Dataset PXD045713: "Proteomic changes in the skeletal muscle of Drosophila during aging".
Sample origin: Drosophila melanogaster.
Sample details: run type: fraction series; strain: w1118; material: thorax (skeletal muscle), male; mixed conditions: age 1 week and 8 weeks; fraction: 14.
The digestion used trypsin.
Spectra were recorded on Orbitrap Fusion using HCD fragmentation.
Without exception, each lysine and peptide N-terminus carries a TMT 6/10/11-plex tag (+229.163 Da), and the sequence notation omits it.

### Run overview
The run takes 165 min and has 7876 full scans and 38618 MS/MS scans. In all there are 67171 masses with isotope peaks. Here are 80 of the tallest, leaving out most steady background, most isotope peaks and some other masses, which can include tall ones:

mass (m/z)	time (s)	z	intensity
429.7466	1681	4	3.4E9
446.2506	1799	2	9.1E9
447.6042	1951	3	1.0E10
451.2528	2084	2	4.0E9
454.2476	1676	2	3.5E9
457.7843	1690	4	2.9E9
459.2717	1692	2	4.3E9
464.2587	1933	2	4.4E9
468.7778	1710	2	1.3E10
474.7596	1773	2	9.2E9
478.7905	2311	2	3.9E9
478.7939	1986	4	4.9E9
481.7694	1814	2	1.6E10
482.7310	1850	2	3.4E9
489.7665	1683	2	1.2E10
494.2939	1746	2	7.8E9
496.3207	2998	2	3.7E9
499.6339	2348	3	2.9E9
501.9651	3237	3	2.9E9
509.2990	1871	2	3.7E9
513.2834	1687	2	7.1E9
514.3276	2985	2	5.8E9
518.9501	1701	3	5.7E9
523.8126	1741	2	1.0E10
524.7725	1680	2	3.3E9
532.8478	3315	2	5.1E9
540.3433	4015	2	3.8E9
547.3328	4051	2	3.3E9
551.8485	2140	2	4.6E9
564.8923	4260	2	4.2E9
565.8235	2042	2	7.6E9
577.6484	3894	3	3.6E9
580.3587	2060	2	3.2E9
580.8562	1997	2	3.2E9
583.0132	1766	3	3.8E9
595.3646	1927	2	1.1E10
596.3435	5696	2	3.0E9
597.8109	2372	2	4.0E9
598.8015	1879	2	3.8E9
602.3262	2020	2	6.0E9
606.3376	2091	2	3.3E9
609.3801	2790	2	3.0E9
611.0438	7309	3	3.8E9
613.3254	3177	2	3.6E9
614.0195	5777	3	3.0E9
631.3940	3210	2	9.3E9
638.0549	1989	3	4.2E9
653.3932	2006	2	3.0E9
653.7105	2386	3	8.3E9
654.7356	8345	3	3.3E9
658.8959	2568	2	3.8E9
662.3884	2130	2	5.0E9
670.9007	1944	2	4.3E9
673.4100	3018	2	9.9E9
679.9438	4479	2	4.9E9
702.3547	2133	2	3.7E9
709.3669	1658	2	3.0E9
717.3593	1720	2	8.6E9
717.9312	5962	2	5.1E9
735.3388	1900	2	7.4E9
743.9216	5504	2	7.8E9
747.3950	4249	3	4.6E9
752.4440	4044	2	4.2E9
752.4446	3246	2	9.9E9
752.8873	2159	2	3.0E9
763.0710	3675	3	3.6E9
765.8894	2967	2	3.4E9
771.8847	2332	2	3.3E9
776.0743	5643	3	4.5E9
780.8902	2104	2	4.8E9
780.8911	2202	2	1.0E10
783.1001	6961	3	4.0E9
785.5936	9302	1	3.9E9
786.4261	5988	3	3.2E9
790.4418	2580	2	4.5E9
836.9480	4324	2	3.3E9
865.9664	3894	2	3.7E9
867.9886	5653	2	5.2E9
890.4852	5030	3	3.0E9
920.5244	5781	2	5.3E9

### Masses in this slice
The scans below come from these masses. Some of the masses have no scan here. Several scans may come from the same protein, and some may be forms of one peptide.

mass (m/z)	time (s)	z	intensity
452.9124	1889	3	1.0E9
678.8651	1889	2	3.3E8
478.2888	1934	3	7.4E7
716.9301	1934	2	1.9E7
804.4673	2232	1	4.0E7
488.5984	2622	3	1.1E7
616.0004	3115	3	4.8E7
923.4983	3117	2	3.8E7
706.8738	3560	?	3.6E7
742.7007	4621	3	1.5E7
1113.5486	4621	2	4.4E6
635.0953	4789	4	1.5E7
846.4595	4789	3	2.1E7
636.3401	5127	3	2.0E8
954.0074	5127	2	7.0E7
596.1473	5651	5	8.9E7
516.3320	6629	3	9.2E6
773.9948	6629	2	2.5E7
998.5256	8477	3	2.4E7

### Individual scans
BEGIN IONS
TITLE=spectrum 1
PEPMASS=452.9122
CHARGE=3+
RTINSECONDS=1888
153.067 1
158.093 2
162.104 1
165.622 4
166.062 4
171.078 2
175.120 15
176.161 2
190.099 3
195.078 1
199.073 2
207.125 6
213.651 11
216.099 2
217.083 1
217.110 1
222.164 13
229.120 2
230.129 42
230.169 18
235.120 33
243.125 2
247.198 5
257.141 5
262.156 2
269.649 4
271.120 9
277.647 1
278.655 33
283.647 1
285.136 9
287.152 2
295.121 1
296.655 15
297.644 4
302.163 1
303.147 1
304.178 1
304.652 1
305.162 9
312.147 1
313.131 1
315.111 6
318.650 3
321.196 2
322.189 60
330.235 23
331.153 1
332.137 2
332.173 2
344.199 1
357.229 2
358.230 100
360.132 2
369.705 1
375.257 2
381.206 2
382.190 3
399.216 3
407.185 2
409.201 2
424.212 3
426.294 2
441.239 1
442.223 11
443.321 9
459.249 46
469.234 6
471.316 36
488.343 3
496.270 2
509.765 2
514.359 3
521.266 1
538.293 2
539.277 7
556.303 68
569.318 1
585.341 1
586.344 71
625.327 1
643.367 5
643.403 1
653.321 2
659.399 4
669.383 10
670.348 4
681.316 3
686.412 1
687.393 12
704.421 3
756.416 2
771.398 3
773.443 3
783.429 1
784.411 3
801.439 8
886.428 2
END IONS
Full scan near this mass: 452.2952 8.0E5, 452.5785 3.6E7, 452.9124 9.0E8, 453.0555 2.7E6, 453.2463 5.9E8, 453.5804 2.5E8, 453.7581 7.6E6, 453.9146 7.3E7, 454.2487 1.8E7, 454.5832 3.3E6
Proposed sequence: QIDTNPHFR
Probability: 99%
Other possibilities: none
Interpreted peaks:
* 358.230 = b1
* 586.344 = b3
* 556.303 = y4
* 322.189 = y2
* 459.249 = y3
* 230.129 = y3++
* 471.316 = b2
* 278.655 = y4++
* 235.120 = int(PH)
* 330.235 = a1
* 175.120 = y1
* 687.393 = b4
* 442.223 = y3-NH3
* 669.383 = b4-H2O
* 305.162 = y2-NH3
* 443.321 = a2
* 285.136 = int(HF)
* 801.439 = b5
* 539.277 = y4-NH3
* 207.125 = int(PH-CO)
* 257.141 = int(HF-CO)
* 670.348 = y5
* 659.399 = a4
* 771.398 = y6
* 773.443 = a5
* 382.190 = int(PHF)
* 784.411 = b5-NH3
* 509.765 = b7-NH3++
* 199.073 = int(DT-H2O)
* 216.099 = int(TN)
* 158.093 = y1-NH3
* 538.293 = y4-H2O
* 229.120 = int(ID)
* 886.428 = y7
* 653.321 = y5-NH3
* 569.318 = b3-NH3
* 783.429 = b5-H2O
* 304.178 = y2-H2O
* 441.239 = y3-H2O
* 217.083 = int(DT)

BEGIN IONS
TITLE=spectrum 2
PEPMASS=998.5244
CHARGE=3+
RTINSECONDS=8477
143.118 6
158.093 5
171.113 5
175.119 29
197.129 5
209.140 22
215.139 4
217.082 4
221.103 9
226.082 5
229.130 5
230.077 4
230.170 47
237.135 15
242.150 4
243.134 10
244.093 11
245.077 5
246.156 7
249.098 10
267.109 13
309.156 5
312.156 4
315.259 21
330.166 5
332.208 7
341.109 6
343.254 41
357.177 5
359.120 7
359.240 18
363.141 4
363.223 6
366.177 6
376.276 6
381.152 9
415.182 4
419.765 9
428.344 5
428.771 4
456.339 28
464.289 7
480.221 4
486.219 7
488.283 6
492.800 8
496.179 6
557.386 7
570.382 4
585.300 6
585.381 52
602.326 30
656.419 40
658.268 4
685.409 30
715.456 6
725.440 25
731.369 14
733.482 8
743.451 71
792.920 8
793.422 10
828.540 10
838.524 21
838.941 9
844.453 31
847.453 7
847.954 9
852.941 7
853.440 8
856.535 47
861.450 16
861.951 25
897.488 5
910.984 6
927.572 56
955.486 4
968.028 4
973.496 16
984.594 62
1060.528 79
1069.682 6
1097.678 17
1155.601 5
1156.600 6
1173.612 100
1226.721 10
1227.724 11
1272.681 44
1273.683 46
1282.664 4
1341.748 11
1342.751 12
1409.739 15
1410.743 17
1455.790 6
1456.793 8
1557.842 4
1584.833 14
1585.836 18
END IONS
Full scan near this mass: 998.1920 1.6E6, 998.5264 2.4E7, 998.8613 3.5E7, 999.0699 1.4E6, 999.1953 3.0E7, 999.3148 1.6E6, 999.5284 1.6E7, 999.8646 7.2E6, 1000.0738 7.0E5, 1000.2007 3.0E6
Proposed sequence: LLEASLAGLEDNEHVISELENELAR
Probability: 99%
Other possibilities: none
Interpreted peaks:
* 1173.612 = y10
* 1060.528 = y9
* 743.451 = b5
* 984.594 = b8
* 927.572 = b7
* 585.381 = b3
* 230.170 = tag ion
* 856.535 = b6
* 1273.683 = y11 isotope
* 1272.681 = y11
* 343.254 = b1
* 656.419 = b4
* 844.453 = y7
* 602.326 = y5
* 175.119 = y1
* 456.339 = b2
* 725.440 = b5-H2O
* 861.951 = b14++ isotope
* 209.140 = int(HV-CO)
* 315.259 = a1
* 838.524 = b6-H2O
* 359.240 = y3
* 1585.836 = b13 isotope
* 1097.678 = b9
* 1410.743 = y12 isotope
* 973.496 = y8
* 861.450 = b14++
* 237.135 = int(HV)
* 1409.739 = y12
* 1584.833 = b13
* 731.369 = y6
* 267.109 = int(EH)
* 1342.751 = b11 isotope
* 244.093 = int(NE)
* 1341.748 = b11
* 1227.724 = b10 isotope
* 828.540 = a6
* 243.134 = int(LE)
* 249.098 = int(EH-H2O)
* 1226.721 = b10
* 381.152 = int(NEH)
* 853.440 = b14-NH3++ isotope
* 1456.793 = b12 isotope
* 557.386 = a3
* 486.219 = int(ELEN)
* 359.120 = int(EDN)
* 246.156 = y2
* 852.941 = b14-NH3++
* 488.283 = y4
* 1455.790 = b12
* 715.456 = a5
* 585.300 = y5-NH3
* 1156.600 = y10-H2O isotope
* 496.179 = int(DNEH)
* 143.118 = int(GL-CO)
* 341.109 = int(EDN-H2O)
* 1069.682 = a9
* 366.177 = int(EHV)
* 910.984 = b15++
* 1155.601 = y10-H2O
* 357.177 = int(LEN)
* 226.082 = int(NE-H2O)
* 171.113 = int(GL)
* 330.166 = int(ISE)
* 428.344 = a2
* 229.130 = y2-NH3
* 158.093 = y1-NH3
* 245.077 = int(ED)
* 363.141 = int(NEH-H2O)
* 215.139 = int(LE-CO)
* 242.150 = int(LAG)
* 415.182 = int(GLED)
* 312.156 = int(ISE-H2O)
* 230.077 = int(DN)
* 480.221 = int(NEHV)
* 955.486 = y8-H2O
* 217.082 = int(SE)

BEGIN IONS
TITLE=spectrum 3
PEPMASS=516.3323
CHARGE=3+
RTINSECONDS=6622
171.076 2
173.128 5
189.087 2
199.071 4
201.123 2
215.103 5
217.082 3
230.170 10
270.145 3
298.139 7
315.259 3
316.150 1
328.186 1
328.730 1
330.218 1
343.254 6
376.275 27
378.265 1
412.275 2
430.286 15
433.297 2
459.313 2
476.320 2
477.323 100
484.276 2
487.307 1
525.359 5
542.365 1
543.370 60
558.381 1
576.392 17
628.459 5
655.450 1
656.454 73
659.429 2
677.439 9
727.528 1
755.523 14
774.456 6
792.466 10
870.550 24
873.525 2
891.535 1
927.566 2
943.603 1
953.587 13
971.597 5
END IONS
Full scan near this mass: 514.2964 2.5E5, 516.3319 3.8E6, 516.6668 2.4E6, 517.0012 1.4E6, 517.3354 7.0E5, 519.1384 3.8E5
Proposed sequence: ISLIVDTVTK
Probability: 99%
Other possibilities: none
Interpreted peaks:
* 477.323 = y2
* 656.454 = b4
* 543.370 = b3
* 376.275 = y1
* 870.550 = b6
* 576.392 = y3
* 430.286 = b2
* 755.523 = b5
* 953.587 = b7-H2O
* 792.466 = y5
* 230.170 = tag ion
* 677.439 = y4
* 298.139 = int(VDT-H2O)
* 343.254 = b1
* 774.456 = y5-H2O
* 971.597 = b7
* 525.359 = b3-H2O
* 173.128 = int(SL-CO)
* 215.103 = int(VD)
* 628.459 = a4
* 199.071 = int(DT-H2O)
* 217.082 = int(DT)
* 315.259 = a1
* 189.087 = int(DT-CO)
* 201.123 = int(SL)
* 459.313 = y2-H2O
* 873.525 = y6-H2O
* 412.275 = b2-H2O
* 659.429 = y4-H2O
* 558.381 = y3-H2O
* 330.218 = y4-H2O++
* 891.535 = y6
* 316.150 = int(VDT)
* 328.186 = int(IVD)
* 943.603 = a7
* 727.528 = a5

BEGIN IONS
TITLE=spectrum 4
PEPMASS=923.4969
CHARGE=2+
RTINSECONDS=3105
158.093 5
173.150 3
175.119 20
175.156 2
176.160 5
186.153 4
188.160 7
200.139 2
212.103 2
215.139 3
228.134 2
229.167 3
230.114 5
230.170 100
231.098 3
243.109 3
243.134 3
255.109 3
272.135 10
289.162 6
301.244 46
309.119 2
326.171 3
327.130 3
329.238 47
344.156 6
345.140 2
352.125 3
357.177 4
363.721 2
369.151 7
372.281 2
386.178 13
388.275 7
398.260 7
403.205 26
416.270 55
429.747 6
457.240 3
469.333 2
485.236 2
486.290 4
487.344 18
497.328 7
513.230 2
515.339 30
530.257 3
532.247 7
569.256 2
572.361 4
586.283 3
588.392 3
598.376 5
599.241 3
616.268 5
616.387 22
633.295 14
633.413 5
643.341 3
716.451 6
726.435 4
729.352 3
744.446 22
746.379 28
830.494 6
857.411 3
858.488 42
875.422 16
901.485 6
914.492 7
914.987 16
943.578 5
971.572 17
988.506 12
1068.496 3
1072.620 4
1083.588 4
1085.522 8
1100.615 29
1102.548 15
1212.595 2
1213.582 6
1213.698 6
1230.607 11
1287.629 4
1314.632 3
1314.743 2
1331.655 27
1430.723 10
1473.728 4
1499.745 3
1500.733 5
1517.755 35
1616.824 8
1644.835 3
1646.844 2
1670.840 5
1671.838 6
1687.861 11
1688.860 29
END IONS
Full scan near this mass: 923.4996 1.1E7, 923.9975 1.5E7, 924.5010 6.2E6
Proposed sequence: VSVTQNIEITENNR
Probability: 99%
Other possibilities: none
Interpreted peaks:
* 230.170 = tag ion
* 416.270 = b2
* 329.238 = b1
* 301.244 = a1
* 858.488 = b6
* 1517.755 = y13
* 515.339 = b3
* 1100.615 = b8
* 746.379 = y6
* 1331.655 = y11
* 403.205 = y3
* 616.387 = b4
* 744.446 = b5
* 175.119 = y1
* 487.344 = a3
* 971.572 = b7
* 875.422 = y7
* 914.987 = precursor-NH3++
* 1102.548 = y9
* 633.295 = y5
* 386.178 = y3-NH3
* 988.506 = y8
* 1230.607 = y10
* 272.135 = y2-NH3
* 1430.723 = y12
* 1085.522 = y9-NH3
* 532.247 = y4
* 388.275 = a2
* 398.260 = b2-H2O
* 914.492 = precursor-H2O++
* 497.328 = b3-H2O
* 1213.698 = b9
* 1213.582 = y10-NH3
* 344.156 = int(TQN)
* 830.494 = a6
* 289.162 = y2
* 716.451 = a5
* 1500.733 = y13-NH3
* 943.578 = a7
* 230.114 = int(TQ)
* 598.376 = b4-H2O
* 158.093 = y1-NH3
* 616.268 = y5-NH3
* 726.435 = b5-H2O
* 1083.588 = b8-NH3
* 357.177 = int(NIE)
* 1072.620 = a8
* 588.392 = a4
* 729.352 = y6-NH3
* 457.240 = int(TQNI)
* 243.109 = int(QN)
* 243.134 = int(IE)
* 231.098 = int(TE)
* 857.411 = y7-H2O
* 1499.745 = y13-H2O
* 1314.632 = y11-NH3
* 215.139 = int(IT)
* 327.130 = int(TEN-H2O)
* 228.134 = int(NI)
* 1212.595 = y10-H2O
* 485.236 = int(QNIE)
* 345.140 = int(TEN)
* 1314.743 = b10
* 200.139 = int(NI-CO)
* 212.103 = int(TQ-H2O)

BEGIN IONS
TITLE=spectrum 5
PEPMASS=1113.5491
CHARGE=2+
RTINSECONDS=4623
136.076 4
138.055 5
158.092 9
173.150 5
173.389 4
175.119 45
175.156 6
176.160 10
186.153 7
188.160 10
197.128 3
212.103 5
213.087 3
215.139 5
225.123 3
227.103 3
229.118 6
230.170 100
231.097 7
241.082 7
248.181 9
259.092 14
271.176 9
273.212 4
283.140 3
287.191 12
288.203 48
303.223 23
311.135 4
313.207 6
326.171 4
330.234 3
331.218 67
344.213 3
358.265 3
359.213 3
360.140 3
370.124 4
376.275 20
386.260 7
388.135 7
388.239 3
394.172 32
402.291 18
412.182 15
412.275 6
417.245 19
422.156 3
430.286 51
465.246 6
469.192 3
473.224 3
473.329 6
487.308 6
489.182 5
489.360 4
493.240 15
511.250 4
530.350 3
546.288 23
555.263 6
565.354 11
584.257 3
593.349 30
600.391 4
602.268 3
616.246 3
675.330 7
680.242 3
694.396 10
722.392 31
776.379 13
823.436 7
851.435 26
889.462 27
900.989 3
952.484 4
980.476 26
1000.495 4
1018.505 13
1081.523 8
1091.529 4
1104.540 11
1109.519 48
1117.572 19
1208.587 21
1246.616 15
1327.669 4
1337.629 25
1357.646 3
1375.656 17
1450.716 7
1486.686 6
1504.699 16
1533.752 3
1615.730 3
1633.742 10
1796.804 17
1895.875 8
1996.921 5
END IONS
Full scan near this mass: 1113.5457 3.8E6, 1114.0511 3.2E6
Proposed sequence: TVYEEEEVELTEEEIR
Probability: 99%
Other possibilities: none
Interpreted peaks:
* 230.170 = tag ion
* 331.218 = b1
* 430.286 = b2
* 288.203 = y2
* 1109.519 = b7
* 175.119 = y1
* 722.392 = b4
* 593.349 = b3
* 889.462 = y7
* 980.476 = b6
* 851.435 = b5
* 1337.629 = b9
* 303.223 = a1
* 546.288 = y4
* 1208.587 = b8
* 1117.572 = y9
* 417.245 = y3
* 402.291 = a2
* 1375.656 = y11
* 1796.804 = y14
* 1504.699 = y12
* 1246.616 = y10
* 259.092 = int(EE)
* 1018.505 = y8
* 776.379 = y6
* 1104.540 = precursor-H2O++
* 565.354 = a3
* 1633.742 = y13
* 694.396 = a4
* 158.092 = y1-NH3
* 271.176 = y2-NH3
* 1895.875 = y15
* 1081.523 = a7
* 1450.716 = b10
* 388.135 = int(EEE)
* 675.330 = y5
* 241.082 = int(EE-H2O)
* 823.436 = a5
* 231.097 = int(TE)
* 412.275 = b2-H2O
* 1486.686 = y12-H2O
* 229.118 = int(EV)
* 215.139 = int(LT)
* 489.182 = int(TEEE)
* 136.076 = imm. Y
* 952.484 = a6
* 1000.495 = y8-H2O
* 370.124 = int(EEE-H2O)
* 473.224 = int(ELTE)
* 1357.646 = y11-H2O
* 1615.730 = y13-H2O
* 213.087 = int(TE-H2O)
* 197.128 = int(LT-H2O)
* 422.156 = int(YEE)
* 1533.752 = b11-H2O
* 360.140 = int(TEE)

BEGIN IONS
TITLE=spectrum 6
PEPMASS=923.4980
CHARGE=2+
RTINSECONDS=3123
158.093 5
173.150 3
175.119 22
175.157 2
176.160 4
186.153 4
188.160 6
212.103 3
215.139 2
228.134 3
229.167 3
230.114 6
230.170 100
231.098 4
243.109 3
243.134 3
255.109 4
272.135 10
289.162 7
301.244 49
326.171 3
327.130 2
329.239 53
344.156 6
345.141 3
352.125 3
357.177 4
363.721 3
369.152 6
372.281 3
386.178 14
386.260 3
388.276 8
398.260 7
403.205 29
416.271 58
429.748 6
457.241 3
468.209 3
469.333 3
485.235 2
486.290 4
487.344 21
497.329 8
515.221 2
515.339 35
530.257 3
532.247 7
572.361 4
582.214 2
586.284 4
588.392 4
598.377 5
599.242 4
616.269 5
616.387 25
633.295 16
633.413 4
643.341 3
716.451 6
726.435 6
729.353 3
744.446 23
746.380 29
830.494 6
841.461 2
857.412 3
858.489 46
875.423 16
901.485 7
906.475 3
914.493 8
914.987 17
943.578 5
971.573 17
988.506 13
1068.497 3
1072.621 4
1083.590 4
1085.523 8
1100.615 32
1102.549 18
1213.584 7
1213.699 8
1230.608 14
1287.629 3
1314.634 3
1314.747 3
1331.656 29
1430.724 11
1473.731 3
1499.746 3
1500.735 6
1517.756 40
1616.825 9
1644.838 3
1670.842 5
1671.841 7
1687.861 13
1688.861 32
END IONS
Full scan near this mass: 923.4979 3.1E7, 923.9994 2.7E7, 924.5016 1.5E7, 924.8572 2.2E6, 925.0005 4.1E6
Same precursor as scan 4 and at about the same time. The peaks in common include scan 4's y6, y7, y8, y9, y10, y11, y12 and y13.
Proposed sequence: VSVTQNIEITENNR
Probability: 99%
Other possibilities: none
Interpreted peaks:
* 230.170 = tag ion
* 416.271 = b2
* 329.239 = b1
* 301.244 = a1
* 858.489 = b6
* 1517.756 = y13
* 515.339 = b3
* 1100.615 = b8
* 746.380 = y6
* 403.205 = y3
* 1331.656 = y11
* 616.387 = b4
* 744.446 = b5
* 175.119 = y1
* 487.344 = a3
* 1102.549 = y9
* 914.987 = precursor-NH3++
* 971.573 = b7
* 875.423 = y7
* 633.295 = y5
* 386.178 = y3-NH3
* 1230.608 = y10
* 988.506 = y8
* 1430.724 = y12
* 272.135 = y2-NH3
* 388.276 = a2
* 914.493 = precursor-H2O++
* 1085.523 = y9-NH3
* 1213.699 = b9
* 497.329 = b3-H2O
* 532.247 = y4
* 289.162 = y2
* 1213.584 = y10-NH3
* 398.260 = b2-H2O
* 830.494 = a6
* 344.156 = int(TQN)
* 716.451 = a5
* 1500.735 = y13-NH3
* 230.114 = int(TQ)
* 726.435 = b5-H2O
* 943.578 = a7
* 598.377 = b4-H2O
* 158.093 = y1-NH3
* 616.269 = y5-NH3
* 1083.590 = b8-NH3
* 357.177 = int(NIE)
* 588.392 = a4
* 231.098 = int(TE)
* 1072.621 = a8
* 1314.634 = y11-NH3
* 729.353 = y6-NH3
* 1499.746 = y13-H2O
* 243.109 = int(QN)
* 457.241 = int(TQNI)
* 243.134 = int(IE)
* 1314.747 = b10
* 212.103 = int(TQ-H2O)
* 228.134 = int(NI)
* 857.412 = y7-H2O
* 345.141 = int(TEN)
* 327.130 = int(TEN-H2O)
* 485.235 = int(QNIE)
* 515.221 = y4-NH3
* 215.139 = int(IT)
* 841.461 = b6-NH3

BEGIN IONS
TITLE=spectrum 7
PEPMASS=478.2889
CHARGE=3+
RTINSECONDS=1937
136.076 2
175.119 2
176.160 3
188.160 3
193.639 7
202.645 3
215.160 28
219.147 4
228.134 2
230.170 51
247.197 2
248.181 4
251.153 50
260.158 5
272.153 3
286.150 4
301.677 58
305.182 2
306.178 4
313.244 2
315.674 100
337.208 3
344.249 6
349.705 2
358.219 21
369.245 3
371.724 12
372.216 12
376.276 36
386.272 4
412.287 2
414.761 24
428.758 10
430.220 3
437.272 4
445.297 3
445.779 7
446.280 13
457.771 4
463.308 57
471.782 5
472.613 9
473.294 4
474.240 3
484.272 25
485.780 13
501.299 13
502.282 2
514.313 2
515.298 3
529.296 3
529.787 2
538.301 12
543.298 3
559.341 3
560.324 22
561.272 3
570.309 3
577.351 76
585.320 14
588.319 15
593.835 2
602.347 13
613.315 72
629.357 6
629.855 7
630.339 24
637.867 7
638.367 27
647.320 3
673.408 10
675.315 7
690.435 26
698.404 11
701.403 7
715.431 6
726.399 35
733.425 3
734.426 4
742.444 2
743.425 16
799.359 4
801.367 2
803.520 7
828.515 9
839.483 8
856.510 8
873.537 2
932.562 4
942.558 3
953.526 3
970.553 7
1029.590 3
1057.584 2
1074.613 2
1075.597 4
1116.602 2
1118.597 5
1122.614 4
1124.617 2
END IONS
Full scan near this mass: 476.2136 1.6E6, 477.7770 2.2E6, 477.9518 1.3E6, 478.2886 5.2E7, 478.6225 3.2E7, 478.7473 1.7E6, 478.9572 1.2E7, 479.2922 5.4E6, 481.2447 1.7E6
Proposed sequence: RDEILNSK
Probability: 99%
Other possibilities: none
Interpreted peaks:
* 315.674 = b3++
* 577.351 = y3
* 613.315 = b3-NH3
* 463.308 = y2
* 230.170 = tag ion
* 251.153 = b2++
* 376.276 = y1
* 726.399 = b4-NH3
* 690.435 = y4
* 484.272 = b2-NH3
* 630.339 = b3
* 560.324 = y3-NH3
* 743.425 = b4
* 446.280 = y2-NH3
* 485.780 = b6++
* 501.299 = b2
* 602.347 = a3
* 372.216 = b4++
* 428.758 = b5++
* 673.408 = y4-NH3
* 828.515 = a5
* 472.613 = precursor-NH3+++
* 839.483 = b5-NH3
* 856.510 = b5
* 970.553 = b6
* 803.520 = y5
* 193.639 = b1++
* 715.431 = a4
* 386.272 = b1
* 932.562 = y6
* 445.297 = y2-H2O
* 1029.590 = a7
* 559.341 = y3-H2O
* 337.208 = y4-NH3++
* 515.298 = y7-H2O++
* 953.526 = b6-NH3
* 529.296 = b7++
* 942.558 = a6
* 228.134 = int(LN)
* 1057.584 = b7

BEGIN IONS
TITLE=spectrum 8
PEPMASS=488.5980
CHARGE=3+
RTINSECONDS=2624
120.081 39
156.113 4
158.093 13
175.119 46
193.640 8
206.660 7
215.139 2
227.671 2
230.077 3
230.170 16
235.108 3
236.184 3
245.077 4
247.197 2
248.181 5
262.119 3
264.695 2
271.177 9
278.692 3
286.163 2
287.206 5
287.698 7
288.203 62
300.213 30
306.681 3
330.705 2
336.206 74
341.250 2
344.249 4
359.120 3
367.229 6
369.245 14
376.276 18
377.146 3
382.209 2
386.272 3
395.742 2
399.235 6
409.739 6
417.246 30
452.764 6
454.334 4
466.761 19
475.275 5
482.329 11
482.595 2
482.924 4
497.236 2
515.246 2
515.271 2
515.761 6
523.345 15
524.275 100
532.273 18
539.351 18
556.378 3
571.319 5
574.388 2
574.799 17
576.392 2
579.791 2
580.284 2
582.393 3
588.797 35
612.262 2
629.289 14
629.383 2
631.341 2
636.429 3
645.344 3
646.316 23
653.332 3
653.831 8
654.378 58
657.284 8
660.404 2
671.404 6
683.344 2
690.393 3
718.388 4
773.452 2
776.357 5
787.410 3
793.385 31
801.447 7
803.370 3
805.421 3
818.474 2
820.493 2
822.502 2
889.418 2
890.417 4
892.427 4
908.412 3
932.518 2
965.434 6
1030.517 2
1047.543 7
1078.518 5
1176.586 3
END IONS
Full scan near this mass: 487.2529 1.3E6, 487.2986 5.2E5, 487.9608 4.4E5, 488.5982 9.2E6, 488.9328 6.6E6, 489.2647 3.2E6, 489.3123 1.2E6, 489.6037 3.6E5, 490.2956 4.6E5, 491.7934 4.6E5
Proposed sequence: RLGDFNDELR
Probability: 99%
Other possibilities: none
Interpreted peaks:
* 524.275 = b7++
* 336.206 = b4++
* 288.203 = y2
* 654.378 = b4-NH3
* 175.119 = y1
* 120.081 = imm. F
* 588.797 = b8++
* 793.385 = y6
* 417.246 = y3
* 646.316 = y5
* 466.761 = b6++
* 539.351 = b3-NH3
* 532.273 = y4
* 230.170 = tag ion
* 629.289 = y5-NH3
* 158.093 = y1-NH3
* 482.329 = b2-NH3
* 271.177 = y2-NH3
* 193.640 = b1++
* 801.447 = b5-NH3
* 1047.543 = b7
* 399.235 = y3-H2O
* 671.404 = b4
* 965.434 = y8
* 515.761 = b7-NH3++
* 409.739 = b5++
* 776.357 = y6-NH3
* 1078.518 = y9
* 482.924 = precursor-NH3+++
* 245.077 = int(DE)
* 278.692 = b3++
* 645.344 = b9++
* 230.077 = int(ND)
* 262.119 = int(FN)
* 1176.586 = b8
* 377.146 = int(DFN)
* 556.378 = b3
* 386.272 = b1
* 359.120 = int(NDE)
* 908.412 = y7
* 515.271 = b7-H2O++
* 482.595 = precursor-H2O+++
* 515.246 = y4-NH3
* 579.791 = b8-H2O++
* 580.284 = b8-NH3++
* 818.474 = b5
* 932.518 = b6
* 1030.517 = b7-NH3

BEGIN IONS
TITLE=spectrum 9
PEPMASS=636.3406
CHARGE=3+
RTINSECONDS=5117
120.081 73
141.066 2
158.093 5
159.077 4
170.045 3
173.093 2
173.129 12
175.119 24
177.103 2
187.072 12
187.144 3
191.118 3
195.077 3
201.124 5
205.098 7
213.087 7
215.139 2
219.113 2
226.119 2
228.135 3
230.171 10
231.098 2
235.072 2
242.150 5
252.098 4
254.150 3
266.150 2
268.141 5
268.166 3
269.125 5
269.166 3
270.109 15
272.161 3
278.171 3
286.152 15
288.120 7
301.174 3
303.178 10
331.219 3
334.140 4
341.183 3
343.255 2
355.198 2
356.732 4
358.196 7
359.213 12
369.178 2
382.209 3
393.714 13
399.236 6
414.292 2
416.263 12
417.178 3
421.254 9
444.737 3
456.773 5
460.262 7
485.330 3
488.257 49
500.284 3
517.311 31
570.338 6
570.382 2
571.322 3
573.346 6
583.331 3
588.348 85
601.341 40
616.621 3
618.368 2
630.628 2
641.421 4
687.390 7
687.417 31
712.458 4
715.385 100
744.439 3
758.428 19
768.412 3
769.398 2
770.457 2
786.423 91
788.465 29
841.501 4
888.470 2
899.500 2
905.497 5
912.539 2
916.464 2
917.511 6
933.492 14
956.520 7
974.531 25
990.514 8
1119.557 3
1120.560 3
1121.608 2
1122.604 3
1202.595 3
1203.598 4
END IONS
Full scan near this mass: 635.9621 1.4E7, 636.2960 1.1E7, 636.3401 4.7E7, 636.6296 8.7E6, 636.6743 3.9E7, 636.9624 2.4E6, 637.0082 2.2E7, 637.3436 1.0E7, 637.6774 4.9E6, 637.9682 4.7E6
Proposed sequence: EELNAFGETVATLQR
Probability: 99%
Other possibilities: none
Interpreted peaks:
* 715.385 = b4
* 786.423 = b5
* 588.348 = y5
* 120.081 = imm. F
* 488.257 = b2
* 601.341 = b3
* 517.311 = y4
* 687.417 = y6
* 788.465 = y7
* 974.531 = y9
* 175.119 = y1
* 758.428 = a5
* 286.152 = y2-NH3
* 270.109 = int(GET-H2O)
* 933.492 = b6
* 187.072 = int(GE)
* 359.213 = b1
* 173.129 = int(TV-CO)
* 416.263 = y3
* 230.171 = tag ion
* 303.178 = y2
* 990.514 = b7
* 956.520 = y9-H2O
* 213.087 = int(ET-H2O)
* 288.120 = int(GET)
* 205.098 = int(FG)
* 460.262 = a2
* 687.390 = a4
* 570.338 = y5-H2O
* 917.511 = y8
* 573.346 = a3
* 399.236 = y3-NH3
* 242.150 = int(LQ)
* 158.093 = y1-NH3
* 201.124 = int(TV)
* 905.497 = a6
* 334.140 = int(FGE)
* 1203.598 = b9-H2O isotope
* 159.077 = int(GE-CO)
* 1120.560 = b8 isotope
* 1119.557 = b8
* 191.118 = int(AF-CO)
* 272.161 = int(TVA)
* 331.219 = a1
* 1202.595 = b9-H2O
* 571.322 = y5-NH3
* 500.284 = y4-NH3
* 187.144 = int(TL-CO)
* 768.412 = b5-H2O
* 583.331 = b3-H2O
* 228.135 = int(LN)
* 254.150 = int(TVA-H2O)
* 770.457 = y7-H2O
* 231.098 = int(ET)
* 1121.608 = y10
* 899.500 = y8-H2O
* 219.113 = int(AF)
* 177.103 = int(FG-CO)
* 173.093 = int(AT)
* 916.464 = b6-NH3
* 769.398 = b5-NH3
* 215.139 = int(TL)

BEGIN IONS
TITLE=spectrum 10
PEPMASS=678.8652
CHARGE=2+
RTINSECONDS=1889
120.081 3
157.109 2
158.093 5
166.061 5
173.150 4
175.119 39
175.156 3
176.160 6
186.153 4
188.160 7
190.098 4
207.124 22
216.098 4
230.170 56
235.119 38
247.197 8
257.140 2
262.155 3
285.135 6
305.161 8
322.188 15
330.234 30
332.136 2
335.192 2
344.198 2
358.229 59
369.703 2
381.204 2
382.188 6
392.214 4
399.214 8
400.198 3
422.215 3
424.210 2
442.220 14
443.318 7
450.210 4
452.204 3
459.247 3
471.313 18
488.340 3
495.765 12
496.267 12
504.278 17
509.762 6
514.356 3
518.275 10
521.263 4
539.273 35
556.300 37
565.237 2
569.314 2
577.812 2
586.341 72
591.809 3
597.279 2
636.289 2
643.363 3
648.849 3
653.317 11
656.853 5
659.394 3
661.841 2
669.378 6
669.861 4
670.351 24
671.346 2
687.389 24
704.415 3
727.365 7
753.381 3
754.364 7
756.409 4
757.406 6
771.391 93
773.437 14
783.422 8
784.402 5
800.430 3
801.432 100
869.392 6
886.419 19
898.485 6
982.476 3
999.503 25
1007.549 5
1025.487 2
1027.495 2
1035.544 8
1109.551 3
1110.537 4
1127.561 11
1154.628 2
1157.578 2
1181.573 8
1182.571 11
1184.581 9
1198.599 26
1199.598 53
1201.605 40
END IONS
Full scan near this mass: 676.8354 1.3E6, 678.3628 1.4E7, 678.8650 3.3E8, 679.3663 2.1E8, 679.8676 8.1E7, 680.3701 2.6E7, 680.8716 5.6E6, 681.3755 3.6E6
The same neutral mass as scan 1, at another charge and at about the same time. Shared peaks include scan 1's b4, b5, y1, y2, y3, y4, y6 and y7.
Proposed sequence: QIDTNPHFR
Probability: 99%
Other possibilities: none
Interpreted peaks:
* 801.432 = b5
* 771.391 = y6
* 586.341 = b3
* 358.229 = b1
* 230.170 = tag ion
* 175.119 = y1
* 235.119 = int(PH)
* 556.300 = y4
* 539.273 = y4-NH3
* 330.234 = a1
* 999.503 = y8
* 687.389 = b4
* 207.124 = int(PH-CO)
* 886.419 = y7
* 471.313 = b2
* 322.188 = y2
* 773.437 = a5
* 442.220 = y3-NH3
* 653.317 = y5-NH3
* 518.275 = b7++
* 305.161 = y2-NH3
* 783.422 = b5-H2O
* 1035.544 = b7
* 754.364 = y6-NH3
* 443.318 = a2
* 669.378 = b4-H2O
* 509.762 = b7-NH3++
* 382.188 = int(PHF)
* 869.392 = y7-NH3
* 285.135 = int(HF)
* 898.485 = b6
* 784.402 = b5-NH3
* 158.093 = y1-NH3
* 1007.549 = a7
* 216.098 = int(TN)
* 669.861 = precursor-H2O++
* 450.210 = int(TNPH)
* 459.247 = y3
* 982.476 = y8-NH3
* 659.394 = a4
* 753.381 = y6-H2O
* 591.809 = b8++
* 120.081 = imm. F
* 257.140 = int(HF-CO)
* 569.314 = b3-NH3
* 157.109 = y1-H2O

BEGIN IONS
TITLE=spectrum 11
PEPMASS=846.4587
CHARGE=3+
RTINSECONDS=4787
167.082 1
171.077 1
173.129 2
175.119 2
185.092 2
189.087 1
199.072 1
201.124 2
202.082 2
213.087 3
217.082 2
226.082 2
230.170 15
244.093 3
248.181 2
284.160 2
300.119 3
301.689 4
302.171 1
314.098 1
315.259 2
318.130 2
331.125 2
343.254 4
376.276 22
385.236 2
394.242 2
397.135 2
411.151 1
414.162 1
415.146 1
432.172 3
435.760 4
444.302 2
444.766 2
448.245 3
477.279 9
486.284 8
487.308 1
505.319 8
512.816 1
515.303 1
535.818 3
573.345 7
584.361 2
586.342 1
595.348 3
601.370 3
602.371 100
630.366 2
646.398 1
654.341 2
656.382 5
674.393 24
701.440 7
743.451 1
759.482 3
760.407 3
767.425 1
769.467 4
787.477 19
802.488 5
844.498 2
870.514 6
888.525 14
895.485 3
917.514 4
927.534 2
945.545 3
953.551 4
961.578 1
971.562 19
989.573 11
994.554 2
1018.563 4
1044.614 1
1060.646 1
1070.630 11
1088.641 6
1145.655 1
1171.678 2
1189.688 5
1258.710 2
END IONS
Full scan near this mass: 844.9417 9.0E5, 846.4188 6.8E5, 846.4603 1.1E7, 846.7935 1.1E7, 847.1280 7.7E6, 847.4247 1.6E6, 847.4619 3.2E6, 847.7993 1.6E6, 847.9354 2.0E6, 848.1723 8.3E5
Proposed sequence: ITETITTVTSNETDTVPEK
Probability: 99%
Other possibilities: none
Interpreted peaks:
* 602.371 = y3
* 674.393 = b4
* 376.276 = y1
* 787.477 = b5
* 971.562 = b7-H2O
* 230.170 = tag ion
* 888.525 = b6
* 989.573 = b7
* 1070.630 = b8-H2O
* 505.319 = y2
* 701.440 = y4
* 573.345 = b3
* 870.514 = b6-H2O
* 1088.641 = b8
* 656.382 = b4-H2O
* 802.488 = y5
* 1189.688 = b9
* 1018.563 = y7
* 343.254 = b1
* 769.467 = b5-H2O
* 301.689 = y3++
* 917.514 = y6
* 244.093 = int(NE)
* 300.119 = int(TDT-H2O)
* 432.172 = int(TSNE)
* 759.482 = a5
* 331.125 = int(SNE)
* 201.124 = int(TV)
* 217.082 = int(TD)
* 444.302 = b2
* 202.082 = int(SN)
* 1171.678 = b9-H2O
* 584.361 = y3-H2O
* 315.259 = a1
* 284.160 = int(TTV-H2O)
* 173.129 = int(TV-CO)
* 226.082 = int(NE-H2O)
* 318.130 = int(TDT)
* 1258.710 = b10-H2O
* 199.072 = int(TD-H2O)
* 646.398 = a4
* 171.077 = int(TS-H2O)
* 1060.646 = a8
* 961.578 = a7
* 189.087 = int(TS)
* 487.308 = y2-H2O
* 302.171 = int(TTV)

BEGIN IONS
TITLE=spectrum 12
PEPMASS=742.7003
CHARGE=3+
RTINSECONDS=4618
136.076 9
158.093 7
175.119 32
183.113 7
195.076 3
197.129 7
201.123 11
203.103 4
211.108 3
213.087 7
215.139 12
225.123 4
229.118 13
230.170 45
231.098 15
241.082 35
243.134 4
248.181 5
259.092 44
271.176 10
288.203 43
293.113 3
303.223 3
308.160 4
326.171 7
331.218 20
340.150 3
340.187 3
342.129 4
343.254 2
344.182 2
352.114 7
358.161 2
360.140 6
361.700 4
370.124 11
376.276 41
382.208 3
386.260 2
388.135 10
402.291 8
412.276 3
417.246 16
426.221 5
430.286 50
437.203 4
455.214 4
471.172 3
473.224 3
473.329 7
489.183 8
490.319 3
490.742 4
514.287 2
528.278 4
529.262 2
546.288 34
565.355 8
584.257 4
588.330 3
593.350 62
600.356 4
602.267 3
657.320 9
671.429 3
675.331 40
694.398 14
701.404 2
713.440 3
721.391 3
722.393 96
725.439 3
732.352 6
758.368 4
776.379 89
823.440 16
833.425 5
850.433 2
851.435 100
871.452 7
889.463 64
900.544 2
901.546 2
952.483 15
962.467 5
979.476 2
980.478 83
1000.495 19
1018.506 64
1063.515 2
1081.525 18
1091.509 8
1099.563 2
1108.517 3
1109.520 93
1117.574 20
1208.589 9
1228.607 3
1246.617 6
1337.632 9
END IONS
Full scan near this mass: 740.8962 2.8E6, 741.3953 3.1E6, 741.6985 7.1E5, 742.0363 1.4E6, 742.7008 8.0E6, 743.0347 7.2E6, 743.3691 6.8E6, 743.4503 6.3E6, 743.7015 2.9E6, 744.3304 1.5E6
The same neutral mass as scan 5, in a different charge state and at about the same time. Recurring here: that scan's y3, y4, y5, y6, y7, y8, y9 and y10.
Proposed sequence: TVYEEEEVELTEEEIR
Probability: 99%
Other possibilities: none
Interpreted peaks:
* 851.435 = b5
* 722.393 = b4
* 1109.520 = b7
* 776.379 = y6
* 980.478 = b6
* 1018.506 = y8
* 889.463 = y7
* 593.350 = b3
* 430.286 = b2
* 230.170 = tag ion
* 259.092 = int(EE)
* 288.203 = y2
* 675.331 = y5
* 241.082 = int(EE-H2O)
* 546.288 = y4
* 175.119 = y1
* 331.218 = b1
* 1117.574 = y9
* 1000.495 = y8-H2O
* 1081.525 = a7
* 823.440 = a5
* 417.246 = y3
* 952.483 = a6
* 231.098 = int(TE)
* 694.398 = a4
* 229.118 = int(EV)
* 215.139 = int(LT)
* 201.123 = int(EV-CO)
* 370.124 = int(EEE-H2O)
* 271.176 = y2-NH3
* 388.135 = int(EEE)
* 136.076 = imm. Y
* 1208.589 = b8
* 1337.632 = b9
* 657.320 = y5-H2O
* 565.355 = a3
* 489.183 = int(TEEE)
* 402.291 = a2
* 1091.509 = b7-H2O
* 213.087 = int(TE-H2O)
* 326.171 = int(ELT-H2O)
* 158.093 = y1-NH3
* 197.129 = int(LT-H2O)
* 871.452 = y7-H2O
* 360.140 = int(TEE)
* 1246.617 = y10
* 833.425 = b5-H2O
* 962.467 = b6-H2O
* 225.123 = int(EL-H2O)
* 758.368 = y6-H2O
* 243.134 = int(EL)
* 342.129 = int(TEE-H2O)
* 528.278 = y4-H2O
* 203.103 = int(TE-CO)
* 303.223 = a1
* 412.276 = b2-H2O
* 1228.607 = y10-H2O
* 340.150 = int(EEV-H2O)
* 211.108 = int(EV-H2O)
* 293.113 = int(YE)
* 473.224 = int(ELTE)
* 529.262 = y4-NH3
* 1099.563 = y9-H2O
* 344.182 = int(ELT)
* 358.161 = int(EEV)

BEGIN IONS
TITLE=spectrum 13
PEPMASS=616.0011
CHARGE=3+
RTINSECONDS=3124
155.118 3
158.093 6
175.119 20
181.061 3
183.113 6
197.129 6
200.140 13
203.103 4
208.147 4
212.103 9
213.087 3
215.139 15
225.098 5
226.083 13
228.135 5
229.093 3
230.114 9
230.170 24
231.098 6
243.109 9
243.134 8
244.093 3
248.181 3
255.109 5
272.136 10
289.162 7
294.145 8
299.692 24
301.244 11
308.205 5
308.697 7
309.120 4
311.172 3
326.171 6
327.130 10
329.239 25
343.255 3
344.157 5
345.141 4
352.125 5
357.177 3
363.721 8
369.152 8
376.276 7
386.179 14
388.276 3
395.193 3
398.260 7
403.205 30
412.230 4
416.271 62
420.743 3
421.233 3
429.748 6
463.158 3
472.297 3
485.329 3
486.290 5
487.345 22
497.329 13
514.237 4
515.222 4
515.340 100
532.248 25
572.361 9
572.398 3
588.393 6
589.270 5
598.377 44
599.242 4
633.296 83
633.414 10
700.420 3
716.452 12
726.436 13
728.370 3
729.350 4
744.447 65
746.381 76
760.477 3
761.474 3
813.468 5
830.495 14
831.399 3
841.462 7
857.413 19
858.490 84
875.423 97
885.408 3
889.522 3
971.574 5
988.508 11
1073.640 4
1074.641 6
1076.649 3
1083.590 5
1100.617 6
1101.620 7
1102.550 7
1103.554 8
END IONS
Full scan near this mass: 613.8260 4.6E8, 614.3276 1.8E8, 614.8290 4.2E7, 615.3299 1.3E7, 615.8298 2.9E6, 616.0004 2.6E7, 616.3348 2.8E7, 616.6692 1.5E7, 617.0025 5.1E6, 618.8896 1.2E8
Same neutral mass as scan 6, in a different charge state and at about the same time. Recurring here: that scan's y2, y3, y4, y5, y6, y7, y8 and y9.
Proposed sequence: VSVTQNIEITENNR
Probability: 99%
Other possibilities: none
Interpreted peaks:
* 515.340 = b3
* 875.423 = y7
* 858.490 = b6
* 633.296 = y5
* 746.381 = y6
* 744.447 = b5
* 416.271 = b2
* 598.377 = b4-H2O
* 403.205 = y3
* 532.248 = y4
* 329.239 = b1
* 230.170 = tag ion
* 487.345 = a3
* 175.119 = y1
* 857.413 = y7-H2O
* 215.139 = int(IT)
* 830.495 = a6
* 386.179 = y3-NH3
* 226.083 = int(EN-H2O)
* 726.436 = b5-H2O
* 497.329 = b3-H2O
* 200.140 = int(NI-CO)
* 716.452 = a5
* 988.508 = y8
* 301.244 = a1
* 272.136 = y2-NH3
* 327.130 = int(TEN-H2O)
* 212.103 = int(TQ-H2O)
* 230.114 = int(TQ)
* 243.109 = int(QN)
* 243.134 = int(IE)
* 1103.554 = y9 isotope
* 289.162 = y2
* 398.260 = b2-H2O
* 841.462 = b6-NH3
* 1101.620 = b8 isotope
* 1102.550 = y9
* 231.098 = int(TE)
* 158.093 = y1-NH3
* 197.129 = int(IT-H2O)
* 1100.617 = b8
* 344.157 = int(TQN)
* 228.135 = int(NI)
* 971.574 = b7
* 1083.590 = b8-NH3
* 514.237 = y4-H2O
* 203.103 = int(TE-CO)
* 729.350 = y6-NH3
* 515.222 = y4-NH3
* 345.141 = int(TEN)
* 728.370 = y6-H2O
* 357.177 = int(NIE)
* 388.276 = a2
* 229.093 = int(NN)
* 213.087 = int(TE-H2O)
* 244.093 = int(EN)

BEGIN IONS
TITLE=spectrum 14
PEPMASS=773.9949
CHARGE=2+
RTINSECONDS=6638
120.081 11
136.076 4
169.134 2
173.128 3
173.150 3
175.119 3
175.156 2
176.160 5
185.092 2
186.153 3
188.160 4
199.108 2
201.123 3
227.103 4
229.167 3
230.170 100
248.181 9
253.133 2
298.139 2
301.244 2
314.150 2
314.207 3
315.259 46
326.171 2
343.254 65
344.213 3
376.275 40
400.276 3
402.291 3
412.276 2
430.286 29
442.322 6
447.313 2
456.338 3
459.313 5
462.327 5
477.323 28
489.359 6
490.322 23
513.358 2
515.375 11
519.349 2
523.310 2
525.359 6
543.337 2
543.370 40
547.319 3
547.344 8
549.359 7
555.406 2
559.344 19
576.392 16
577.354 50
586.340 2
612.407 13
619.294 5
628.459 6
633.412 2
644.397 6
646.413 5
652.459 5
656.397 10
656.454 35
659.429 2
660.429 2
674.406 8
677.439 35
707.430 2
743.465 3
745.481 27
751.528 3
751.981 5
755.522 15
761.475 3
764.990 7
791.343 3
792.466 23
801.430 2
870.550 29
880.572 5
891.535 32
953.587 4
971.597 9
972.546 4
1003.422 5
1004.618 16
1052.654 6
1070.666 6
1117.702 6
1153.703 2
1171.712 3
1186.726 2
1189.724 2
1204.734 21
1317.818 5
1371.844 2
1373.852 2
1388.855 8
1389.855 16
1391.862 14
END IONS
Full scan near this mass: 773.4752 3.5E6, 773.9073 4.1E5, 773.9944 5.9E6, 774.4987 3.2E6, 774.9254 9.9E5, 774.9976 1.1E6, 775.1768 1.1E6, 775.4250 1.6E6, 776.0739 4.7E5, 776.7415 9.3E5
The same neutral mass as scan 3, at another charge and at about the same time. Shared peaks include scan 3's b6, b7, y1, y2, y3, y4, y5 and y6.
Proposed sequence: ISLIVDTVTK
Probability: 99%
Other possibilities: none
Interpreted peaks:
* 230.170 = tag ion
* 343.254 = b1
* 315.259 = a1
* 543.370 = b3
* 376.275 = y1
* 656.454 = b4
* 677.439 = y4
* 891.535 = y6
* 870.550 = b6
* 430.286 = b2
* 477.323 = y2
* 792.466 = y5
* 1204.734 = y9
* 576.392 = y3
* 1004.618 = y7
* 755.522 = b5
* 515.375 = a3
* 971.597 = b7
* 764.990 = precursor-H2O++
* 628.459 = a4
* 1117.702 = y8
* 1070.666 = b8
* 525.359 = b3-H2O
* 1052.654 = b8-H2O
* 459.313 = y2-H2O
* 953.587 = b7-H2O
* 1171.712 = b9
* 173.128 = int(SL-CO)
* 314.207 = int(SLI)
* 201.123 = int(SL)
* 402.291 = a2
* 659.429 = y4-H2O
* 412.276 = b2-H2O
* 1186.726 = y9-H2O
* 1153.703 = b9-H2O

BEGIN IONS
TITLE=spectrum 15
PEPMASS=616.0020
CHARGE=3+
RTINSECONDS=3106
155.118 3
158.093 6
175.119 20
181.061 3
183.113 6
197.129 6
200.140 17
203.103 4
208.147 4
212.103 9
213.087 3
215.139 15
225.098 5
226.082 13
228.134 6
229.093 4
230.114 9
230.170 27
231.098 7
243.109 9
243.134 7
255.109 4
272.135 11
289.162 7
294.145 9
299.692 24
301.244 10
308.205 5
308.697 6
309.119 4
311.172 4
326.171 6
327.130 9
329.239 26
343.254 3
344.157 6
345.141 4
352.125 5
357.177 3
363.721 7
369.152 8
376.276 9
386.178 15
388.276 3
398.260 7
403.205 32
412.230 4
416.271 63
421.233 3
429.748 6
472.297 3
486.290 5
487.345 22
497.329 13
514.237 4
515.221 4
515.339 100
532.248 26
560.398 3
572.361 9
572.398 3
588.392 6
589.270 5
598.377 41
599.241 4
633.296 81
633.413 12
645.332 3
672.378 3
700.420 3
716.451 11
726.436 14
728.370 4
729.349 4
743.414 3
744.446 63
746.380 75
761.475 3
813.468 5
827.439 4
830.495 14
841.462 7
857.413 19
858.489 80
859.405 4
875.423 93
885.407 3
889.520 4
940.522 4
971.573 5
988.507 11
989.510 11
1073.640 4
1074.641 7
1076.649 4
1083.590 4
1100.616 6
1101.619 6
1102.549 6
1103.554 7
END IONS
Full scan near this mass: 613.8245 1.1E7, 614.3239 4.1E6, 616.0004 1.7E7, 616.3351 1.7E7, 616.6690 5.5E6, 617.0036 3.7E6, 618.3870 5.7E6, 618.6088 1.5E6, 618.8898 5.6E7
Same precursor as scan 13 and at about the same time. Recurring here: scan 13's y2, y3, y4, y5, y6, y7, y8 and y9.
Proposed sequence: VSVTQNIEITENNR
Probability: 99%
Other possibilities: none
Interpreted peaks:
* 515.339 = b3
* 875.423 = y7
* 633.296 = y5
* 858.489 = b6
* 746.380 = y6
* 416.271 = b2
* 744.446 = b5
* 598.377 = b4-H2O
* 403.205 = y3
* 230.170 = tag ion
* 532.248 = y4
* 329.239 = b1
* 487.345 = a3
* 175.119 = y1
* 857.413 = y7-H2O
* 200.140 = int(NI-CO)
* 215.139 = int(IT)
* 386.178 = y3-NH3
* 830.495 = a6
* 726.436 = b5-H2O
* 497.329 = b3-H2O
* 716.451 = a5
* 989.510 = y8 isotope
* 988.507 = y8
* 272.135 = y2-NH3
* 301.244 = a1
* 327.130 = int(TEN-H2O)
* 243.109 = int(QN)
* 230.114 = int(TQ)
* 212.103 = int(TQ-H2O)
* 243.134 = int(IE)
* 1103.554 = y9 isotope
* 231.098 = int(TE)
* 289.162 = y2
* 398.260 = b2-H2O
* 841.462 = b6-NH3
* 158.093 = y1-NH3
* 1102.549 = y9
* 197.129 = int(IT-H2O)
* 1101.619 = b8 isotope
* 228.134 = int(NI)
* 344.157 = int(TQN)
* 1100.616 = b8
* 971.573 = b7
* 1083.590 = b8-NH3
* 514.237 = y4-H2O
* 515.221 = y4-NH3
* 729.349 = y6-NH3
* 203.103 = int(TE-CO)
* 345.141 = int(TEN)
* 728.370 = y6-H2O
* 229.093 = int(NN)
* 388.276 = a2
* 357.177 = int(NIE)
* 213.087 = int(TE-H2O)

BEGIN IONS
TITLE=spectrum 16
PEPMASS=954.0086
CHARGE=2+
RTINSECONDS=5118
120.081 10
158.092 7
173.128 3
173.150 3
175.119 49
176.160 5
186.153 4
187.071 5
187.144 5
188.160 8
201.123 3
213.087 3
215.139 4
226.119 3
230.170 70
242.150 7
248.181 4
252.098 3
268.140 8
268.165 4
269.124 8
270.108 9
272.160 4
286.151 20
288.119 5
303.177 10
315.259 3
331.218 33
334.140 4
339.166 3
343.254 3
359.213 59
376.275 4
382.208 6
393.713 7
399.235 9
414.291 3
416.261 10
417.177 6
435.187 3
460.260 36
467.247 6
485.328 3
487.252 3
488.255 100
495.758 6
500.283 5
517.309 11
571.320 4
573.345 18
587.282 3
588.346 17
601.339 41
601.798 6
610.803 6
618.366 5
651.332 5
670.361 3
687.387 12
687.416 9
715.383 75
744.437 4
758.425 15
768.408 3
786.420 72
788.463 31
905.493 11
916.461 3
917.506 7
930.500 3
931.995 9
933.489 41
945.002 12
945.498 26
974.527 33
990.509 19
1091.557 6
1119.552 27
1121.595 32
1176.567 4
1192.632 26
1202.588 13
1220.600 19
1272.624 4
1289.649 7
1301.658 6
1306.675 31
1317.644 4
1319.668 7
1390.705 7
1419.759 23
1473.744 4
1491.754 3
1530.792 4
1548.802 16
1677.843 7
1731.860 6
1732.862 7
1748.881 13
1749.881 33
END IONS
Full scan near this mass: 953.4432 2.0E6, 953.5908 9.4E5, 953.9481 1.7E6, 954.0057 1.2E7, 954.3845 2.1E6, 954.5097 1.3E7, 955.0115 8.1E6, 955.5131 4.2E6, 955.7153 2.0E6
Same neutral mass as scan 9, at another charge and at about the same time. The peaks in common include that scan's y3, y4, y5, y6, y7, y8, y9 and y10.
Proposed sequence: EELNAFGETVATLQR
Probability: 99%
Other possibilities: none
Interpreted peaks:
* 488.255 = b2
* 715.383 = b4
* 786.420 = b5
* 230.170 = tag ion
* 359.213 = b1
* 175.119 = y1
* 933.489 = b6
* 601.339 = b3
* 460.260 = a2
* 974.527 = y9
* 331.218 = a1
* 1121.595 = y10
* 1306.675 = y12
* 788.463 = y7
* 1119.552 = b8
* 1192.632 = y11
* 945.498 = precursor-NH3++
* 1419.759 = y13
* 286.151 = y2-NH3
* 990.509 = b7
* 1220.600 = b9
* 573.345 = a3
* 588.346 = y5
* 1548.802 = y14
* 758.425 = a5
* 1202.588 = b9-H2O
* 945.002 = precursor-H2O++
* 687.387 = a4
* 517.309 = y4
* 905.493 = a6
* 120.081 = imm. F
* 416.261 = y3
* 303.177 = y2
* 687.416 = y6
* 270.108 = int(GET-H2O)
* 399.235 = y3-NH3
* 1319.668 = b10
* 1390.705 = b11
* 1289.649 = y12-NH3
* 158.092 = y1-NH3
* 917.506 = y8
* 242.150 = int(LQ)
* 1091.557 = a8
* 1301.658 = b10-H2O
* 500.283 = y4-NH3
* 187.071 = int(GE)
* 288.119 = int(GET)
* 187.144 = int(TL-CO)
* 571.320 = y5-NH3
* 334.140 = int(FGE)
* 215.139 = int(TL)
* 272.160 = int(TVA)
* 1473.744 = b12-H2O
* 1530.792 = y14-H2O
* 201.123 = int(TV)
* 173.128 = int(TV-CO)
* 1491.754 = b12
* 768.408 = b5-H2O
* 916.461 = b6-NH3
* 435.187 = int(FGET)

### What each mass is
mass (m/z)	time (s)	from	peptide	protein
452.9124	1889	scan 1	QIDTNPHFR	shot
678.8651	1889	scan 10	QIDTNPHFR	shot
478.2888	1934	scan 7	RDEILNSK	shot
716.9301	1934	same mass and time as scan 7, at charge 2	RDEILNSK	shot
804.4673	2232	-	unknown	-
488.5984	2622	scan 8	RLGDFNDELR	a variant or close relative of shot
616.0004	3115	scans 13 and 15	VSVTQNIEITENNR	Uncharacterized protein, isoform B (A0A0B4LH29)
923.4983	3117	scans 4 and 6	VSVTQNIEITENNR	Uncharacterized protein, isoform B (A0A0B4LH29)
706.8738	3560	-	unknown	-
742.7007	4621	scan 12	TVYEEEEVELTEEEIR	Uncharacterized protein, isoform B (A0A0B4LH29)
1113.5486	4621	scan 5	TVYEEEEVELTEEEIR	Uncharacterized protein, isoform B (A0A0B4LH29)
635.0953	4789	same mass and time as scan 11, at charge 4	ITETITTVTSNETDTVPEK	shot
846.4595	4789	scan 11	ITETITTVTSNETDTVPEK	shot
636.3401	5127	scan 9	EELNAFGETVATLQR	shot
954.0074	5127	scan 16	EELNAFGETVATLQR	shot
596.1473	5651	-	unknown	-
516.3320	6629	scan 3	ISLIVDTVTK	shot
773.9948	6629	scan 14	ISLIVDTVTK	shot
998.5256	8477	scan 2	LLEASLAGLEDNEHVISELENELAR	shot

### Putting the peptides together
- Scans 1, 2, 3, 7, 8, 9, 10, 11, 14 and 16: 7 peptides of Short stop, isoform H (shot, A1Z9J3) or of its close relatives.
- Scans 4, 5, 6, 12, 13 and 15: 2 peptides of Uncharacterized protein, isoform B (CG9480, A0A0B4LH29). These scans cover residues 191-204 and 283-298 of its 440 residues.